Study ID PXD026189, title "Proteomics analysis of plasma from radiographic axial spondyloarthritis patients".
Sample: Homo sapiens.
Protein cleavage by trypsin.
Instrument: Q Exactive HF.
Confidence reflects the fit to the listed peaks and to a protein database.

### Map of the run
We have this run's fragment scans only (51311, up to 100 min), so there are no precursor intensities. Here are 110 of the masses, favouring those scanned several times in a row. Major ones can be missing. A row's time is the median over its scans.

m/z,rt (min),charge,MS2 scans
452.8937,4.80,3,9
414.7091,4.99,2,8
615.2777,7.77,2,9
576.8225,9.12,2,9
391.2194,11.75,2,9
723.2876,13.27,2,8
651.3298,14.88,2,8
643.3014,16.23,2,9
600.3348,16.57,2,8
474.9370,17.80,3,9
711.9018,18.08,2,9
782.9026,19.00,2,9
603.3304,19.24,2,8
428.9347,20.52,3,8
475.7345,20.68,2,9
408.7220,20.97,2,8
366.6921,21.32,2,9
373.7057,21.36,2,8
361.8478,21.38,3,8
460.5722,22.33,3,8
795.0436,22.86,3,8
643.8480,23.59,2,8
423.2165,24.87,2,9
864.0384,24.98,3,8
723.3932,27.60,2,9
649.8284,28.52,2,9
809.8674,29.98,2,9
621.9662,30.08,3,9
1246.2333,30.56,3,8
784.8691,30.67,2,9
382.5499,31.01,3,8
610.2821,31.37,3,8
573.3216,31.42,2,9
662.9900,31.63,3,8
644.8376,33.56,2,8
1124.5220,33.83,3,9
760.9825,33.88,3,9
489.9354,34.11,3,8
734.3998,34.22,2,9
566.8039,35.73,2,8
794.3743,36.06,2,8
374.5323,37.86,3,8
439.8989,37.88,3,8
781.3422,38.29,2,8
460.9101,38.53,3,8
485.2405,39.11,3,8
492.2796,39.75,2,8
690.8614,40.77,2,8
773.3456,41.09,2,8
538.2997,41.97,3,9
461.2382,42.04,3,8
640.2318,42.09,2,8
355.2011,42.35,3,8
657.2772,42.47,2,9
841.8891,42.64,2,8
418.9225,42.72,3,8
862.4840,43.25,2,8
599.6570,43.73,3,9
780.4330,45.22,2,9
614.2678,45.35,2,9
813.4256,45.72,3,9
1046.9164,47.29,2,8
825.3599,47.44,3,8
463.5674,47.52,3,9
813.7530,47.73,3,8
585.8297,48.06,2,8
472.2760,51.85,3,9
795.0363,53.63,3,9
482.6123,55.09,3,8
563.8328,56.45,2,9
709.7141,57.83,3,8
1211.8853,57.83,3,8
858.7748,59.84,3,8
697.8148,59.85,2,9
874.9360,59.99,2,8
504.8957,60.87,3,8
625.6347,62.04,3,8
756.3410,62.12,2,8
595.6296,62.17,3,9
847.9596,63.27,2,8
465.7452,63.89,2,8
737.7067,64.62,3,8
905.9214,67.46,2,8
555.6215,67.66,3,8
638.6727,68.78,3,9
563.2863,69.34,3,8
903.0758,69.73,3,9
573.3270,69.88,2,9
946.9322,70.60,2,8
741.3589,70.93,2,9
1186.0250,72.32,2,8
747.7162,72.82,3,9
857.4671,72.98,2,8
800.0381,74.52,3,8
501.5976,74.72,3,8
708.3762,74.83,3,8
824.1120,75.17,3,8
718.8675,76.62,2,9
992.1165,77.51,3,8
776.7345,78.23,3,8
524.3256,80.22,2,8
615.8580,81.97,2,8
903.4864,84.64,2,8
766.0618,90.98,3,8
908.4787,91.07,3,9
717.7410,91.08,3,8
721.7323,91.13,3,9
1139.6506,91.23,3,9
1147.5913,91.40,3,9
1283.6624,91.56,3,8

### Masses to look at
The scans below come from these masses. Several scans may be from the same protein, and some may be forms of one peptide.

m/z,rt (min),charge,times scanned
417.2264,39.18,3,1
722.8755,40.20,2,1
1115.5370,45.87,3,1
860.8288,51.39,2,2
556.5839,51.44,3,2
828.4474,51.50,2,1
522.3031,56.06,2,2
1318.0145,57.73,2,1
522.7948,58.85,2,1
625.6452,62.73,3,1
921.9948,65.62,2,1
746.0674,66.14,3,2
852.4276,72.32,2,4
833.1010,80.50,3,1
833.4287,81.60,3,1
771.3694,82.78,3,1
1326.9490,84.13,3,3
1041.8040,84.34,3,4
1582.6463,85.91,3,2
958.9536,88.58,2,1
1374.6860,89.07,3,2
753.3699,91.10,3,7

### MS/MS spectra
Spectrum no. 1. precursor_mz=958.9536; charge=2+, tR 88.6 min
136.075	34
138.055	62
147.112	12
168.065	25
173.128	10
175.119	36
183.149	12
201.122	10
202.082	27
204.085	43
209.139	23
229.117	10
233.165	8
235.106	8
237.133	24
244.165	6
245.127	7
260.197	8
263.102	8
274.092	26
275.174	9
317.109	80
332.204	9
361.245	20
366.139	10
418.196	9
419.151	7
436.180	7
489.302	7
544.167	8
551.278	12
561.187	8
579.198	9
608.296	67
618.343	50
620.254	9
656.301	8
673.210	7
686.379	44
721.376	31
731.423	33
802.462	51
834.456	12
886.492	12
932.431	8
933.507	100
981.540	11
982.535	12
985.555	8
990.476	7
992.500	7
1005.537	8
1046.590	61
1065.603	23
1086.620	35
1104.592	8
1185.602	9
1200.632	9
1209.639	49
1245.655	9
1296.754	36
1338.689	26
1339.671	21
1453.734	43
Call: SNDFDEYIMAIEQTIK
Chance of being right: 0.99
From: Complement C3 (C3, P01024)
Interpreted peaks: 136.08: Y immonium | 147.11: y1 | 202.08: b2 | 235.11: int DF-CO | 260.20: y2 | 263.10: int DF | 317.11: b3 | 361.25: y3 | 489.30: y4 | 561.19: b5-H2O | 579.20: b5 | 618.34: y5 | 731.42: y6 | 802.46: y7 | 933.51: y8 | 1046.59: y9 | 1209.64: y10 | 1338.69: y11 | 1453.73: y12

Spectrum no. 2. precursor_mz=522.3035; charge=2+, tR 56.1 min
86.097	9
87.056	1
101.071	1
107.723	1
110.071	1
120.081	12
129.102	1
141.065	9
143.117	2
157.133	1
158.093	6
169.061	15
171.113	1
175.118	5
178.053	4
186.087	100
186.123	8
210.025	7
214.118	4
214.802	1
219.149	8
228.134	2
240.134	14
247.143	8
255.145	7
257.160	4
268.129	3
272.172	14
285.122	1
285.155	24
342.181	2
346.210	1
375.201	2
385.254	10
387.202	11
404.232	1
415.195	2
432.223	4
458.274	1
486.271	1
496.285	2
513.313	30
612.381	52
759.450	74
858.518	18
Call: ANVFVQLPR
Chance of being right: 0.99
From: Insulin-like growth factor-binding protein complex acid labile subunit (IGFALS, P35858)
Interpreted peaks: 86.10: L/I immonium | 87.06: N immonium | 101.07: Q immonium | 120.08: F immonium | 158.09: a2 | 169.06: b2-NH3 | 175.12: y1 | 186.09: b2 | 186.12: int NV-CO | 214.12: int NV | 219.15: int VF-CO | 228.13: int VQ | 247.14: int VF | 255.15: y2-NH3 | 257.16: y4 2+ | 268.13: b3-NH3 | 272.17: y2 | 285.16: b3 | 346.21: int VFV | 375.20: int FVQ | 385.25: y3 | 415.20: b4-NH3 | 432.22: b4 | 496.29: y4-NH3 | 513.31: y4 | 612.38: y5 | 759.45: y6 | 858.52: y7

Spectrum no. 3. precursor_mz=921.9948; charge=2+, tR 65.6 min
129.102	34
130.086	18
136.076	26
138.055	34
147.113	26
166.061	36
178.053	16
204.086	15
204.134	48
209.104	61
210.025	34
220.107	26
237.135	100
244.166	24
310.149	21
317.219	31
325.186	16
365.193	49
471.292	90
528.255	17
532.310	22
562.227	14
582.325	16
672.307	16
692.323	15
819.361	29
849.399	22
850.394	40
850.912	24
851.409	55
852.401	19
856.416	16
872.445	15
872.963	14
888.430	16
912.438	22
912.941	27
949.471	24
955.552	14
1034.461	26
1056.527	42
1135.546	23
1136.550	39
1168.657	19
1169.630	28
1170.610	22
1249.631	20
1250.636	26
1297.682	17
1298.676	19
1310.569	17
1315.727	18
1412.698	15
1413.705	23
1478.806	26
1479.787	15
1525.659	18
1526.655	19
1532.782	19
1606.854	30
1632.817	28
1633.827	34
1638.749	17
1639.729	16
Call: VHQYFNVELIQ(deam)PGAVK
Chance of being right: 0.95
From: Complement C3 (C3, P01024)
Interpreted peaks: 129.10: y1-H2O | 130.09: y1-NH3 | 136.08: Y immonium | 147.11: y1 | 237.14: b2 | 317.22: y3 | 325.19: int PGAV | 365.19: b3 | 471.29: y5 | 528.26: b4 | 872.45: y15 2+ | 888.43: b7 | 955.55: y9 | 1168.66: y11 | 1298.68: y12-NH3 | 1315.73: y12 | 1478.81: y13 | 1606.85: y14

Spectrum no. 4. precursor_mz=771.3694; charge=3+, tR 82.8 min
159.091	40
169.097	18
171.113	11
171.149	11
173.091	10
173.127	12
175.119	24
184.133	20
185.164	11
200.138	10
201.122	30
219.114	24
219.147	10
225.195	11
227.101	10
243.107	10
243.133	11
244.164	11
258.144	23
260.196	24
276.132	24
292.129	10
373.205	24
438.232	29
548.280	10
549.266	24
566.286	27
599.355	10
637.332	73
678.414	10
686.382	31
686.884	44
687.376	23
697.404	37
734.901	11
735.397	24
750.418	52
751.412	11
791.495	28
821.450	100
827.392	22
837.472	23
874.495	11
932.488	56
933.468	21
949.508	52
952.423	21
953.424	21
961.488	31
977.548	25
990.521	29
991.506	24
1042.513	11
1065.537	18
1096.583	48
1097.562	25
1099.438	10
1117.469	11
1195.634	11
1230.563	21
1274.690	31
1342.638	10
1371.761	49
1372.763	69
Call: GGYGSTQATFM(ox)VFQALAQYQK
Chance of being right: 0.90
From: Complement C3 (C3, P01024)
Interpreted peaks: 258.14: y2-NH3 | 438.23: y3 | 548.28: y4-H2O | 549.27: y4-NH3 | 566.29: y4 | 637.33: y5 | 750.42: y6 | 821.45: y7 | 932.49: y8-NH3 | 949.51: y8 | 952.42: b10-H2O | 953.42: b10-H2O iso1 | 1096.58: y9 | 1099.44: b11-H2O | 1117.47: b11 | 1195.63: y10

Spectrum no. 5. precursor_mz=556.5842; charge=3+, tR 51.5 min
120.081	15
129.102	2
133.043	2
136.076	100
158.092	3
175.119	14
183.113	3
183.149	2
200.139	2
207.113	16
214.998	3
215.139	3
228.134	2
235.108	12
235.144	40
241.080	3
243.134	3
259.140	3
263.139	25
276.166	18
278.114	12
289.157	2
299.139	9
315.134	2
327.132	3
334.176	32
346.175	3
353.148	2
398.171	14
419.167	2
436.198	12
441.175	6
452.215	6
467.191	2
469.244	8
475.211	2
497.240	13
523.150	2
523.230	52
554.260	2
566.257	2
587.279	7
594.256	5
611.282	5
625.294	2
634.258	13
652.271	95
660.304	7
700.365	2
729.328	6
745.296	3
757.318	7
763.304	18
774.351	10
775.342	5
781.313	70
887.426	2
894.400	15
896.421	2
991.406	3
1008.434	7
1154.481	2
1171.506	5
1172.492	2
Call: VYAYYNLEESC(cam)TR
Chance of being right: 0.99
From: Complement C3 (C3, P01024)
Interpreted peaks: 133.04: C(cam) immonium | 136.08: Y immonium | 158.09: y1-NH3 | 175.12: y1 | 200.14: int NL-CO | 207.11: int YA-CO | 215.14: int LE-CO | 228.13: int NL | 235.11: int YA | 235.14: a2 | 243.13: int LE | 259.14: y2-NH3 | 263.14: b2 | 276.17: y2 | 278.11: int YN | 299.14: int YY-CO | 327.13: int YY | 334.18: b3 | 398.17: int YAY | 419.17: y3-NH3 | 436.20: y3 | 441.18: int YYN | 469.24: a4 | 497.24: b4 | 523.23: y4 | 554.26: int YYNL | 634.26: y5-H2O | 652.27: y5 | 660.30: b5 | 757.32: b6-NH3 | 763.30: y6-H2O | 774.35: b6 | 781.31: y6 | 887.43: b7 | 894.40: y7 | 991.41: y8-NH3 | 1008.43: y8 | 1154.48: y9-NH3 | 1171.51: y9

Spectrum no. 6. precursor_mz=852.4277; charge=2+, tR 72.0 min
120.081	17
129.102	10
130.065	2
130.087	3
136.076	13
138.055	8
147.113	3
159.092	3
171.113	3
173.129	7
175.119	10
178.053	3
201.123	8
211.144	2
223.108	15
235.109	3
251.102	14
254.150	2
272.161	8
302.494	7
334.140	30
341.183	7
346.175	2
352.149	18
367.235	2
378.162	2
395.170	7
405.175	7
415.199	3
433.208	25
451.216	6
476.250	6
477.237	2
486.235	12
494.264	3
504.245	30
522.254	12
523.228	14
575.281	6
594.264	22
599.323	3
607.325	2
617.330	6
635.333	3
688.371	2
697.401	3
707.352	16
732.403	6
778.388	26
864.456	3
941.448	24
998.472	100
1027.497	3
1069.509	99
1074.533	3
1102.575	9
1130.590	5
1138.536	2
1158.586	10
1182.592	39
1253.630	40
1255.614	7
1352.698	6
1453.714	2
Call: SYTVAIAGYALAQM(diox)GR
Chance of being right: 0.90
From: Complement C3 (C3, P01024)
Interpreted peaks: 136.08: Y immonium | 171.11: int VA | 173.13: int TV-CO | 175.12: y1 | 201.12: int TV | 223.11: a2 | 235.11: int YA | 251.10: b2 | 254.15: int TVA-H2O | 272.16: int TVA | 334.14: b3-H2O | 352.15: b3 | 395.17: y3 | 433.21: b4-H2O | 451.22: b4 | 494.26: a5 | 504.25: b5-H2O | 522.25: b5 | 523.23: y4 | 594.26: y5 | 617.33: b6-H2O | 635.33: b6 | 688.37: b7-H2O | 707.35: y6 | 778.39: y7 | 941.45: y8 | 998.47: y9 | 1069.51: y10 | 1182.59: y11 | 1253.63: y12 | 1352.70: y13

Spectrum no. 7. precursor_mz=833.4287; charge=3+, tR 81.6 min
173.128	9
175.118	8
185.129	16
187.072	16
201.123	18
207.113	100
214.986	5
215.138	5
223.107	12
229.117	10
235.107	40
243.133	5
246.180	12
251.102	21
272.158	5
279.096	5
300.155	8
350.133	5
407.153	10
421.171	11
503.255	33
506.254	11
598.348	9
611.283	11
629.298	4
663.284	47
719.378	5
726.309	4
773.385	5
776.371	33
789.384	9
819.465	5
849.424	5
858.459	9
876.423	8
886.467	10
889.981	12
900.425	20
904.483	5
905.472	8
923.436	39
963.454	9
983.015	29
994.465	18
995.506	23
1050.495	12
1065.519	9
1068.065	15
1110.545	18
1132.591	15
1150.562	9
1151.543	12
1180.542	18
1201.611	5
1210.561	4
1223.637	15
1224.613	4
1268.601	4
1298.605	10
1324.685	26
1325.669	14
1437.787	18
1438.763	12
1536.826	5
Call: SFEGLGQ(deam)LEVLTLDHNQLQEVK
Chance of being right: 0.95
From: Insulin-like growth factor-binding protein complex acid labile subunit (IGFALS, P35858)
Interpreted peaks: 207.11: a2 | 235.11: b2 | 246.18: y2 | 300.16: int EGL | 421.17: b4 | 598.35: y5-H2O | 719.38: y12 2+ | 858.46: y7 | 889.98: y15 2+ | 983.02: y17 2+ | 1068.07: y19 2+ | 1110.55: y9 | 1132.59: y20 2+ | 1223.64: y10 | 1324.69: y11 | 1437.79: y12 | 1536.83: y13

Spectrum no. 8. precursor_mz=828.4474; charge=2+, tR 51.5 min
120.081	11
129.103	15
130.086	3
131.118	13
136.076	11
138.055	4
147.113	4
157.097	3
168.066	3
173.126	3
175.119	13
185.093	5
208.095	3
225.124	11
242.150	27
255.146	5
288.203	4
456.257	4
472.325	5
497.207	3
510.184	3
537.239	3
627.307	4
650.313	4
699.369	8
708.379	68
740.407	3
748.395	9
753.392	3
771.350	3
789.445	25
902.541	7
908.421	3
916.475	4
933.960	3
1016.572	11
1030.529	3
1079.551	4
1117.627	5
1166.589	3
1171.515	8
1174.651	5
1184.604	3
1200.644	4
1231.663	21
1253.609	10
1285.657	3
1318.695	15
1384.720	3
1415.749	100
Call: ALRDFALQ(deam)NPSAVPR
Chance of being right: 0.85
Lower-ranked matches: another sequence or form (0.15)
From: Insulin-like growth factor-binding protein complex acid labile subunit (IGFALS, P35858)
Interpreted peaks: 120.08: F immonium | 175.12: y1 | 255.15: y2-NH3 | 456.26: b4 | 740.41: y7 | 1030.53: b9 | 1200.64: y11 | 1285.66: b12 | 1384.72: b13

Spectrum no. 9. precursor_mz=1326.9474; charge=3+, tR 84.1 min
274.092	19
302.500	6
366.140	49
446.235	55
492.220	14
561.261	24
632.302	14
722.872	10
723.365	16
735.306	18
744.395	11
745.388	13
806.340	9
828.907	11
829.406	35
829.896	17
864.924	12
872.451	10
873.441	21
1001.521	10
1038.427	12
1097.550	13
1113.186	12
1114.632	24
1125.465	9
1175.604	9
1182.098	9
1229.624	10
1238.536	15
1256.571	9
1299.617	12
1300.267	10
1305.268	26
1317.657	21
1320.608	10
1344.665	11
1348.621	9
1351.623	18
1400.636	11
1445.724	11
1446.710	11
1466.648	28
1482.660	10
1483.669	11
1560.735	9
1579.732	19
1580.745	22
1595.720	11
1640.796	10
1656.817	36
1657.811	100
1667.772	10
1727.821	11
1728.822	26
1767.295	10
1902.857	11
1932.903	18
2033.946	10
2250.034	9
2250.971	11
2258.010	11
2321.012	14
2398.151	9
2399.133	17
Call: YRGDQDATMSILDISM(ox)MTGFAPDTDDLKQLAN(deam)GVDR at M+1
Chance of being right: 0.90
From: Complement C3 (C3, P01024)
Interpreted peaks: 446.24: y4 | 492.22: b4 | 561.26: y5 | 632.30: y6 | 723.37: y13 2+ | 735.31: b6 | 745.39: y7 | 806.34: b7 | 829.41: y15 2+ | 864.92: y16 2+ | 873.44: y8 | 1001.52: y9 | 1038.43: b9 | 1114.63: y10 | 1125.47: b10 | 1229.62: y11 | 1238.54: b11 | 1256.57: y23 2+ | 1305.27: prec-CH4SO 3+ | 1320.61: prec-H2O 3+ | 1344.67: y12 | 1351.62: b12 | 1445.72: y13 | 1466.65: b13 | 1560.74: y14 | 1579.73: b14 | 1580.75: b14 iso1 | 1640.80: y15-NH3 | 1657.81: y15 | 1728.82: y16 | 1932.90: y18 | 2033.95: y19 | 2321.01: b21 | 2399.13: y22

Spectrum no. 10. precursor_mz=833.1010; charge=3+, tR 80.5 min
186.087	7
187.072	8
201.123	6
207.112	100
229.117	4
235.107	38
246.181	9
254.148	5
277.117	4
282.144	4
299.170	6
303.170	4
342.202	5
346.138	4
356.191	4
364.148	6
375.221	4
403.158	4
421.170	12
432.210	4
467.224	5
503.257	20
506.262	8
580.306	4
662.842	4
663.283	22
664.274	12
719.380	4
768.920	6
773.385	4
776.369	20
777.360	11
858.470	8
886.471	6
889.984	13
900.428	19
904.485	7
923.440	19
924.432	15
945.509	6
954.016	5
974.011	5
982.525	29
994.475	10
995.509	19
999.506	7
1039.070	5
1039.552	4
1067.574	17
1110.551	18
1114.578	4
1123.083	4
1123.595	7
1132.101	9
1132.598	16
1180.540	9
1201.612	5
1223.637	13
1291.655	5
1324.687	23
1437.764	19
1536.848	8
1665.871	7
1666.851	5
Compared with scan 7, the neutral mass is about 0.98 Da lighter. Shared peaks include that scan's y7, y9, y10, y11, y12, y12 2+, y13 and y15 2+. Moved by the same mass, divided by the ion's charge: scan 7's y17 2+ to 982.53, y19 2+ to 1067.57, y20 2+ to 1132.10.
Call: SFEGLGQLEVLTLDHNQLQEVK
Chance of being right: 0.99
From: Insulin-like growth factor-binding protein complex acid labile subunit (IGFALS, P35858)
Interpreted peaks: 186.09: int GQ | 187.07: int EG | 207.11: a2 | 235.11: b2 | 246.18: y2 | 277.12: int FE | 299.17: int LGQ | 342.20: int LEV | 346.14: b3-H2O | 356.19: int NQL | 364.15: b3 | 375.22: y3 | 403.16: b4-H2O | 421.17: b4 | 467.22: int TLDH | 662.84: y11 2+ | 719.38: y12 2+ | 768.92: y13 2+ | 858.47: y7 | 889.98: y15 2+ | 945.51: y16-NH3 2+ | 954.02: y16 2+ | 974.01: y17-NH3 2+ | 982.53: y17 2+ | 995.51: y8 | 1039.07: y18 2+ | 1067.57: y19 2+ | 1110.55: y9 | 1123.08: y20-H2O 2+ | 1123.60: y20-NH3 2+ | 1132.10: y20 2+ | 1223.64: y10 | 1324.69: y11 | 1437.76: y12 | 1536.85: y13 | 1665.87: y14
Probable second peptide in the scan: EVGTPHGIILDSVDAAFIC(cam)PGSSR (3+, m/z 833.42): 229.12: b2 | 503.26: y5 | 663.28: y6 | 776.37: y7 | 904.49: b9 | 923.44: y8 | 994.48: y9 | 1132.60: b11 | 1180.54: y11

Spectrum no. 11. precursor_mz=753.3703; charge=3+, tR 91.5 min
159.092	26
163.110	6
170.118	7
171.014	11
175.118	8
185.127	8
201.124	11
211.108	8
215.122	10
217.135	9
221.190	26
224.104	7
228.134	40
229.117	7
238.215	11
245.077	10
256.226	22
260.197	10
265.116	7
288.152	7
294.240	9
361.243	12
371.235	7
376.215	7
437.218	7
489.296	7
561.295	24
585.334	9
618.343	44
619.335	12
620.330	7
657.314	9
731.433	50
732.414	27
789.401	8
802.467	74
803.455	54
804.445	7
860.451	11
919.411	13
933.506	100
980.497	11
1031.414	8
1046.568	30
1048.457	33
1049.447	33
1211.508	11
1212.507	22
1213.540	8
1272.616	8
Call: VQLSNDFDEYIMAIEQTIK at M+1
Chance of being right: 0.85
Lower-ranked matches: another sequence or form (0.15)
From: Complement C3 (C3, P01024)
Interpreted peaks: 185.13: int AI | 201.12: int LS | 211.11: b2-NH3 | 228.13: b2 | 245.08: int DE | 260.20: y2 | 361.24: y3 | 489.30: y4 | 618.34: y5 | 657.31: b6 | 731.43: y6 | 802.47: y7 | 919.41: b8 | 933.51: y8 | 1031.41: b9-NH3 | 1048.46: b9 | 1211.51: b10 | 1212.51: b10 iso1

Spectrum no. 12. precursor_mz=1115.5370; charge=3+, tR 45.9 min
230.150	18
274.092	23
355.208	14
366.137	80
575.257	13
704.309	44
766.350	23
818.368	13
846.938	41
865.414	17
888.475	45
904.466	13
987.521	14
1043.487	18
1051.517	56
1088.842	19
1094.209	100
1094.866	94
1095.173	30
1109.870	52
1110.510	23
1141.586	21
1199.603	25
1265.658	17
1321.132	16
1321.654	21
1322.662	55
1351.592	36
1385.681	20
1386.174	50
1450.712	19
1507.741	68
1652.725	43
Call: SEETKENEGFTVTAEGKGQGTLSVVTM(ox)YHAK
Chance of being right: 0.90
From: Complement C3 (C3, P01024)
Interpreted peaks: 230.15: int TK | 355.21: y3 | 575.26: b5 | 704.31: b6 | 766.35: y6 | 818.37: b7 | 846.94: y16 2+ | 865.41: y7 | 987.52: y9-CH4SO | 1051.52: y9 | 1109.87: prec-NH3 3+ | 1199.60: y23 2+ | 1265.66: y11 | 1321.13: y25 2+ | 1322.66: y12 | 1351.59: b12 | 1385.68: y26 2+ | 1386.17: y26 2+ iso1 | 1450.71: y13 | 1507.74: y14 | 1652.73: b15

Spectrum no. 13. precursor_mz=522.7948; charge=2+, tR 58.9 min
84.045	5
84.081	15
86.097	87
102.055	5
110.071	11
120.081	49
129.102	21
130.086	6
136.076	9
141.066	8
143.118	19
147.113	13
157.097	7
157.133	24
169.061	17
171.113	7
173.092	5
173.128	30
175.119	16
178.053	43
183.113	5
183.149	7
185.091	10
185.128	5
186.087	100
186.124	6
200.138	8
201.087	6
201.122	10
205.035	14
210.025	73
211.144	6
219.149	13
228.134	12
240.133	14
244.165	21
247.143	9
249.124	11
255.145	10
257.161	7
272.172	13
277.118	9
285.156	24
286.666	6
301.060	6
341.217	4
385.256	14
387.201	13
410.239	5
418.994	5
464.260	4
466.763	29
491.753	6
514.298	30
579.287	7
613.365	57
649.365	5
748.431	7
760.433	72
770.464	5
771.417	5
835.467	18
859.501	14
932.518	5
Compared with scan 2, the neutral mass is about 0.98 Da heavier. The peaks in common include that scan's b2, b3, y1, y2 and y3. Moved by the same mass: that scan's y4 to 514.30, y5 to 613.37, y6 to 760.43, y7 to 859.50.
Call: ANVFVQ(deam)LPR
Chance of being right: 0.99
From: Insulin-like growth factor-binding protein complex acid labile subunit (IGFALS, P35858)
Interpreted peaks: 86.10: L/I immonium | 120.08: F immonium | 169.06: b2-NH3 | 175.12: y1 | 183.15: int LP-CO | 186.09: b2 | 211.14: int LP | 219.15: int VF-CO | 247.14: int VF | 255.15: y2-NH3 | 257.16: a3 | 272.17: y2 | 285.16: b3 | 385.26: y3 | 514.30: y4 | 613.37: y5 | 760.43: y6 | 859.50: y7

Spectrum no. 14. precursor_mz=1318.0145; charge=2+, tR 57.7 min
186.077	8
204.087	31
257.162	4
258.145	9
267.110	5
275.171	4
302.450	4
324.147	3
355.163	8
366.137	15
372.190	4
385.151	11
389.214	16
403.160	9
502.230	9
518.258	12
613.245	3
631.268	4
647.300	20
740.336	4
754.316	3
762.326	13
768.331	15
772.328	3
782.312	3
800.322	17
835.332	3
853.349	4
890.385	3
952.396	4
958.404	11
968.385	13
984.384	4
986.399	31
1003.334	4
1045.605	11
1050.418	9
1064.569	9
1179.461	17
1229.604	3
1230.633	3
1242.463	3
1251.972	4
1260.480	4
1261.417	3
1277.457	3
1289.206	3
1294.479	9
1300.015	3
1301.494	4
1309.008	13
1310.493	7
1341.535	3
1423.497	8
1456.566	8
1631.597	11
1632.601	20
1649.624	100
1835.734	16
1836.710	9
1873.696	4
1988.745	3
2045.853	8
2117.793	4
Call: DTWVEHW(diox)PEEDEC(cam)QDEENQK
Chance of being right: 0.65
Lower-ranked matches: another sequence or form (0.35)
From: Complement C3 (C3, P01024), if the peptide is right
Interpreted peaks: 257.16: y2-H2O | 258.15: y2-NH3 | 267.11: int EH | 275.17: y2 | 372.19: y3-NH3 | 385.15: b3-H2O | 389.21: y3 | 403.16: b3 | 502.23: b4 | 518.26: y4 | 631.27: b5 | 647.30: y5 | 740.34: a6 | 762.33: y6 | 768.33: b6 | 890.39: y7 | 958.40: a7 | 968.39: b7-H2O | 986.40: b7 | 1050.42: y8 | 1179.46: y9 | 1277.46: y10-NH3 | 1294.48: y10 | 1309.01: prec-H2O 2+ | 1341.54: b10 | 1456.57: b11 | 1632.60: y13-NH3 | 1649.62: y13 | 1873.70: b14

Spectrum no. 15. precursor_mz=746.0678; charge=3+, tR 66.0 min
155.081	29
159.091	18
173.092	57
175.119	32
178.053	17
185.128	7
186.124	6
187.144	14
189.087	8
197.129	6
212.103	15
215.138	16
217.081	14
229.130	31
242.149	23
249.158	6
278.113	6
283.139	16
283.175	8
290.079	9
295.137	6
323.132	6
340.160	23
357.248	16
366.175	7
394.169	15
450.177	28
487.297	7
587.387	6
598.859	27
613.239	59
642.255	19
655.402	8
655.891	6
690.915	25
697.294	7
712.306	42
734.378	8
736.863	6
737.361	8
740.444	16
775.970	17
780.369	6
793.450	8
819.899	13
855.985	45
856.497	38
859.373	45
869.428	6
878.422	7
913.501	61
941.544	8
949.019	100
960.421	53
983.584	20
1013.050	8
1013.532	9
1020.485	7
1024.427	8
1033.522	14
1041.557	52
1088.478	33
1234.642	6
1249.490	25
Call: GPGQADC(cam)AVAIGRPLGEVVTLR
Chance of being right: 0.99
From: A disintegrin and metalloproteinase with thrombospondin motifs 13 (ADAMTS13, Q76LX8)
Interpreted peaks: 155.08: b2 | 175.12: y1 | 185.13: int AI | 186.12: y3-H2O 2+ | 187.14: int TL-CO | 197.13: int TL-H2O | 212.10: b3 | 215.14: int TL | 242.15: int AVA | 283.14: int PGQ | 323.13: b4-NH3 | 340.16: b4 | 394.17: b5-NH3 | 587.39: y5 | 598.86: y11 2+ | 655.40: y12 2+ | 690.92: y13 2+ | 740.44: y14 2+ | 775.97: y15 2+ | 855.99: y16 2+ | 913.50: y17 2+ | 949.02: y18 2+ | 983.58: y9 | 1013.05: y19 2+ | 1041.56: y20 2+

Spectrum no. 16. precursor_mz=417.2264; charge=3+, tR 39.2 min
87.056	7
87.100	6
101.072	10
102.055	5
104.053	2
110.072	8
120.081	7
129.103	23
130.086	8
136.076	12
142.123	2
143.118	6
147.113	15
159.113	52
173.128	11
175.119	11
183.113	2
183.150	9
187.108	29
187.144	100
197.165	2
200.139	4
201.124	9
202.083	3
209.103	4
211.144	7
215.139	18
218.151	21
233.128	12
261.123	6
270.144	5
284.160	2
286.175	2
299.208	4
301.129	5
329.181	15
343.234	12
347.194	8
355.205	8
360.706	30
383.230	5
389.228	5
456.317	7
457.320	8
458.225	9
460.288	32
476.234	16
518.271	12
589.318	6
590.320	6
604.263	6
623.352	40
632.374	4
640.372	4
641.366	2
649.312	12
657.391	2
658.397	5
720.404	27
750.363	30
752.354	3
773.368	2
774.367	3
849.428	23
Call: TLSVVTMYHAK
Chance of being right: 0.99
From: Complement C3 (C3, P01024)
Interpreted peaks: 104.05: M immonium | 110.07: H immonium | 129.10: y1-H2O | 130.09: y1-NH3 | 136.08: Y immonium | 147.11: y1 | 187.14: a2 | 200.14: y2-H2O | 201.12: y2-NH3 | 215.14: b2 | 218.15: y2 | 284.16: b3-H2O | 286.18: int SVV | 355.21: y3 | 383.23: b4-H2O | 518.27: y4 | 649.31: y5 | 750.36: y6 | 849.43: y7

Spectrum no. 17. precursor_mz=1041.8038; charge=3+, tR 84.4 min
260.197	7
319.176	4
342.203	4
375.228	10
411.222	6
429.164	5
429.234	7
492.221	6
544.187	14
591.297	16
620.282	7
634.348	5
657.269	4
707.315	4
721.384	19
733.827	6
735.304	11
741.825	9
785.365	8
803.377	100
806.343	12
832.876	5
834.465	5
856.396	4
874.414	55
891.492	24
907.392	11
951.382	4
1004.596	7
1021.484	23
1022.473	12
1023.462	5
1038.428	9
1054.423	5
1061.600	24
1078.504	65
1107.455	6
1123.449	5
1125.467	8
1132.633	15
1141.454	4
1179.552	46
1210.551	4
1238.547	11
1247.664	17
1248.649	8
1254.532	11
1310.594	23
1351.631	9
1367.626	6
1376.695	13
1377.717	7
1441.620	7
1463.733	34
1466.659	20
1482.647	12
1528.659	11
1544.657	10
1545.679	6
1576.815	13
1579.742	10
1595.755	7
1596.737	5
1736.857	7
Call: YRGDQDATMSILDISM(ox)MTGFAPDTDDLK
Chance of being right: 0.75
Lower-ranked matches: YRGDQDATM(ox)SILDISMMTGFAPDTDDLK (0.20)
The site of the modification is ambiguous.
From: Complement C3 (C3, P01024)
Interpreted peaks (top candidate): 260.20: y2 | 342.20: int ILD | 375.23: y3 | 429.16: int PDTD | 429.23: int SILD | 492.22: b4 | 544.19: int PDTDD | 591.30: y5 | 620.28: b5 | 657.27: int PDTDDL | 707.32: a6 | 733.83: b13 2+ | 735.30: b6 | 785.37: y7-H2O | 803.38: y7 | 806.34: b7 | 856.40: y8-H2O | 874.41: y8 | 907.39: b8 | 1021.48: y9 | 1023.46: b18 2+ | 1038.43: b9 | 1078.50: y10 | 1107.46: b10-H2O | 1125.47: b10 | 1179.55: y11 | 1210.55: a11 | 1238.55: b11 | 1310.59: y12 | 1351.63: b12 | 1466.66: b13 | 1544.66: y14 | 1579.74: b14

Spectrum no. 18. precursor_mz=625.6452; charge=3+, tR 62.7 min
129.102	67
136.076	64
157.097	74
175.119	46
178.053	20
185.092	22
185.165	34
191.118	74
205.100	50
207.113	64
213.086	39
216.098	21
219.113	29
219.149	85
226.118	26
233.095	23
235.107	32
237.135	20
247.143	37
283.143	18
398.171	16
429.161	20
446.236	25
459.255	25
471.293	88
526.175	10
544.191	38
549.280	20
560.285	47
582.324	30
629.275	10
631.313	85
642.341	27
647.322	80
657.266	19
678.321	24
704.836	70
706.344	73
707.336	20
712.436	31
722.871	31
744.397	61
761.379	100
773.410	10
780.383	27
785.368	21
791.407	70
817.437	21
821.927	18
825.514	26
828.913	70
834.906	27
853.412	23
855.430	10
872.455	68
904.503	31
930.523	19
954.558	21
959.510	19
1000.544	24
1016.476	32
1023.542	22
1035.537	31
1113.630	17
Call: FAPDTDDLKQLANGVDR
Chance of being right: 0.99
From: Complement C3 (C3, P01024)
Interpreted peaks: 175.12: y1 | 191.12: a2 | 219.11: b2 | 429.16: int PDTD | 446.24: y4 | 544.19: int PDTDD | 560.29: y5 | 631.31: y6 | 657.27: int PDTDDL | 706.34: b13-H2O 2+ | 722.87: y13 2+ | 744.40: y7 | 780.38: y14 2+ | 828.91: y15 2+ | 855.43: y8-NH3 | 872.46: y8 | 1000.54: y9 | 1113.63: y10

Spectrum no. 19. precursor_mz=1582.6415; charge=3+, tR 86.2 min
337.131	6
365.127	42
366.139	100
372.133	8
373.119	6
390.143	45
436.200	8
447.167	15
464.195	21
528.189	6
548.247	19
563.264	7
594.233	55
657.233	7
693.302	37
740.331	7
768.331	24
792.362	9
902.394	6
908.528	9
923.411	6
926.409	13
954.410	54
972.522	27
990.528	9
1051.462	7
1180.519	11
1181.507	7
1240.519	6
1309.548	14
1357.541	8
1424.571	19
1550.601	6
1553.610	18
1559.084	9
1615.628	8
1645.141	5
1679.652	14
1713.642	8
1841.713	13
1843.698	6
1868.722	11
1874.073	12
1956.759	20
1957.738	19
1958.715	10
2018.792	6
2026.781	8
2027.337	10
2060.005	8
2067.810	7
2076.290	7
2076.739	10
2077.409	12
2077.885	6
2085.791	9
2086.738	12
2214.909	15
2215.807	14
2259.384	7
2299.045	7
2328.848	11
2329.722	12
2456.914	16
Call: DTWVEHWPEEDEC(cam)QDEENQKQ(deam)C(cam)QDLGAFTESMVVFGC(cam)PN at M+1
Chance of being right: 0.90
From: Complement C3 (C3, P01024)
Interpreted peaks: 365.13: int FGC(cam) | 372.13: y3-H2O | 373.12: y3-NH3 | 390.14: y3 | 447.17: y4 | 464.20: int VFGC(cam) | 594.23: y5 | 693.30: y6 | 740.33: a6 | 768.33: b6 | 792.36: y7 | 923.41: y8 | 926.41: a7 | 954.41: b7 | 1051.46: b8 | 1180.52: b9 | 1240.52: y11 | 1309.55: b10 | 1357.54: b21 2+ | 1424.57: b11 | 1550.60: b24-NH3 2+ | 1553.61: b12 | 1559.08: b24 2+ | 1615.63: b25 2+ | 1679.65: b27 2+ | 1713.64: b13 | 1841.71: b14 | 1956.76: b15 | 2026.78: b33 2+ | 2067.81: b34-NH3 2+ | 2085.79: b16 | 2328.85: b18 | 2456.91: b19

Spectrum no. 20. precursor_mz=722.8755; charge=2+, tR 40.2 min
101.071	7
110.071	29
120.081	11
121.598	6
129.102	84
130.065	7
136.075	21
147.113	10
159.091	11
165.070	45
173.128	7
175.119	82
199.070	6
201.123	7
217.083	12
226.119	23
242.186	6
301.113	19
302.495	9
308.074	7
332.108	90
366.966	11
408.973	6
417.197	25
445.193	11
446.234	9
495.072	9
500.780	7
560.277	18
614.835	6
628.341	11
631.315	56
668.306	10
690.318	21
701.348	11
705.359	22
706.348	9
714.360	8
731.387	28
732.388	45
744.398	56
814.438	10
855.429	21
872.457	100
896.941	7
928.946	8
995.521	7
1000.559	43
Relative to scan 18, this peptide measures about 430.18 Da lighter. Shared peaks include scan 18's y1, y4, y5, y6, y7, y8 and y9.
Call: TDDLKQLANGVDR
Chance of being right: 0.99
From: Complement C3 (C3, P01024)
Interpreted peaks: 101.07: Q immonium | 175.12: y1 | 199.07: b2-H2O | 217.08: b2 | 242.19: int LK | 332.11: b3 | 417.20: a4 | 445.19: b4 | 446.23: y4 | 500.78: y9 2+ | 560.28: y5 | 614.84: y11 2+ | 631.32: y6 | 701.35: b6 | 714.36: prec-NH3 2+ | 744.40: y7 | 814.44: b7 | 855.43: y8-NH3 | 872.46: y8 | 1000.56: y9

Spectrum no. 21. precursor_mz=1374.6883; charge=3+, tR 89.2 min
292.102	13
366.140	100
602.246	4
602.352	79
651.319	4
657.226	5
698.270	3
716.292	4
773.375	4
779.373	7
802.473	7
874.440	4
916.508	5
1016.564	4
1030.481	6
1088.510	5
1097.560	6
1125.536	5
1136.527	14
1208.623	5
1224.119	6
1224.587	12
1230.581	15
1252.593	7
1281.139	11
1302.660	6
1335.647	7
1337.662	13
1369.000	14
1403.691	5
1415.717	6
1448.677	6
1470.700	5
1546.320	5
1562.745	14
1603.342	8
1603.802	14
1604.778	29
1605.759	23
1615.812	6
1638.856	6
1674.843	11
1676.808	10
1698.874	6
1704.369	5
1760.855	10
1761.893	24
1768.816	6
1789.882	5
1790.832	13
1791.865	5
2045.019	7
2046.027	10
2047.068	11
Call: NNNEKDMALTAFVLISLQEAKDIC(cam)EEQ(deam)VN(deam)SLPGSITK
Chance of being right: 0.55
Lower-ranked matches: NNNEKDMALTAFVLISLQ(deam)EAKDIC(cam)EEQVN(deam)SLPGSITK (0.15); NNNEKDMALTAFVLISLQ(deam)EAKDIC(cam)EEQ(deam)VNSLPGSITK (0.15); another sequence or form (0.15)
The site of the modification is ambiguous.
From: Complement C3 (C3, P01024)
Interpreted peaks (top candidate): 602.35: y6 | 698.27: b6-NH3 | 802.47: y8 | 1016.56: y10 | 1030.48: b9 | 1224.59: y22 2+ | 1281.14: y23 2+ | 1337.66: y24 2+ | 1369.00: prec-NH3 3+ | 1403.69: y13 | 1415.72: b25-H2O 2+ | 1448.68: b13 | 1603.34: y29 2+ | 1638.86: y30 2+ | 1674.84: b15 | 1676.81: y15 | 1704.37: y31 2+ | 1760.86: b31 2+ | 1761.89: b16 | 1791.87: y16

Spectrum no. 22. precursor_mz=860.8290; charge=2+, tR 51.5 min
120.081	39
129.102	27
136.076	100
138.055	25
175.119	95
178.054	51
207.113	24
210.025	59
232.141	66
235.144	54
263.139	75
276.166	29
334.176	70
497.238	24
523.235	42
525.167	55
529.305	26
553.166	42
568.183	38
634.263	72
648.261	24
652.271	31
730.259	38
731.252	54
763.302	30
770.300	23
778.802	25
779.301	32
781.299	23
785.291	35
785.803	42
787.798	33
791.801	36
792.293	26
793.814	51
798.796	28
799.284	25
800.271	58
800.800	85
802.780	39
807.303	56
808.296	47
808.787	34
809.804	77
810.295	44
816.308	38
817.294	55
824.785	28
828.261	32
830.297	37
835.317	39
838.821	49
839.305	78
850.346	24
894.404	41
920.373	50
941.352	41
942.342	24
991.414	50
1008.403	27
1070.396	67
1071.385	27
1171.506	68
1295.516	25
Call: none found

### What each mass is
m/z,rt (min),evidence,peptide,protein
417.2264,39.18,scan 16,TLSVVTMYHAK,C3
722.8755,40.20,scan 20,TDDLKQLANGVDR,C3
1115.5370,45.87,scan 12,SEETKENEGFTVTAEGKGQGTLSVVTM(ox)YHAK,C3
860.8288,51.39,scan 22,no label,-
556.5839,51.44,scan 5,VYAYYNLEESC(cam)TR,C3
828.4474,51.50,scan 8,ALRDFALQ(deam)NPSAVPR,IGFALS
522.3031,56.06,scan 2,ANVFVQLPR,IGFALS
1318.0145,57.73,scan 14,DTWVEHW(diox)PEEDEC(cam)QDEENQK (uncertain),"C3, if the peptide is right"
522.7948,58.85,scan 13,ANVFVQ(deam)LPR,IGFALS
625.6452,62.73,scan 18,FAPDTDDLKQLANGVDR,C3
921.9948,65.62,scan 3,VHQYFNVELIQ(deam)PGAVK,C3
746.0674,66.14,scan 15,GPGQADC(cam)AVAIGRPLGEVVTLR,ADAMTS13
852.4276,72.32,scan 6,SYTVAIAGYALAQM(diox)GR,C3
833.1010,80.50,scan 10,SFEGLGQLEVLTLDHNQLQEVK,IGFALS
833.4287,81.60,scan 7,SFEGLGQ(deam)LEVLTLDHNQLQEVK,IGFALS
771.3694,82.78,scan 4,GGYGSTQATFM(ox)VFQALAQYQK,C3
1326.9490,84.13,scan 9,YRGDQDATMSILDISM(ox)MTGFAPDTDDLKQLAN(deam)GVDR at M+1,C3
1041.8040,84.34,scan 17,YRGDQDATMSILDISM(ox)MTGFAPDTDDLK (site uncertain),C3
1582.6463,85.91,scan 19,DTWVEHWPEEDEC(cam)QDEENQKQ(deam)C(cam)QDLGAFTESMVVFGC(cam)PN at M+1,C3
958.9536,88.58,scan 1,SNDFDEYIMAIEQTIK,C3
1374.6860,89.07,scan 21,NNNEKDMALTAFVLISLQEAKDIC(cam)EEQ(deam)VN(deam)SLPGSITK (site uncertain),C3
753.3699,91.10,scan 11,VQLSNDFDEYIMAIEQTIK at M+1,C3

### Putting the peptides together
- Scans 1, 3, 4, 5, 6, 9, 11, 12, 16, 17, 18, 19, 20 and 21: 14 peptides of Complement C3 (C3, P01024). These scans cover residues 1135-1171, 1186-1201, 1264-1284, 1321-1351, 1392-1427, 1463-1491, 1552-1570 and 1625-1663 of its 1663 residues. Scan 14 may belong here too.
- Scans 2, 7, 8, 10 and 13: 3 peptides of Insulin-like growth factor-binding protein complex acid labile subunit (IGFALS, P35858). These scans cover residues 235-243, 333-354 and 546-560 of its 605 residues.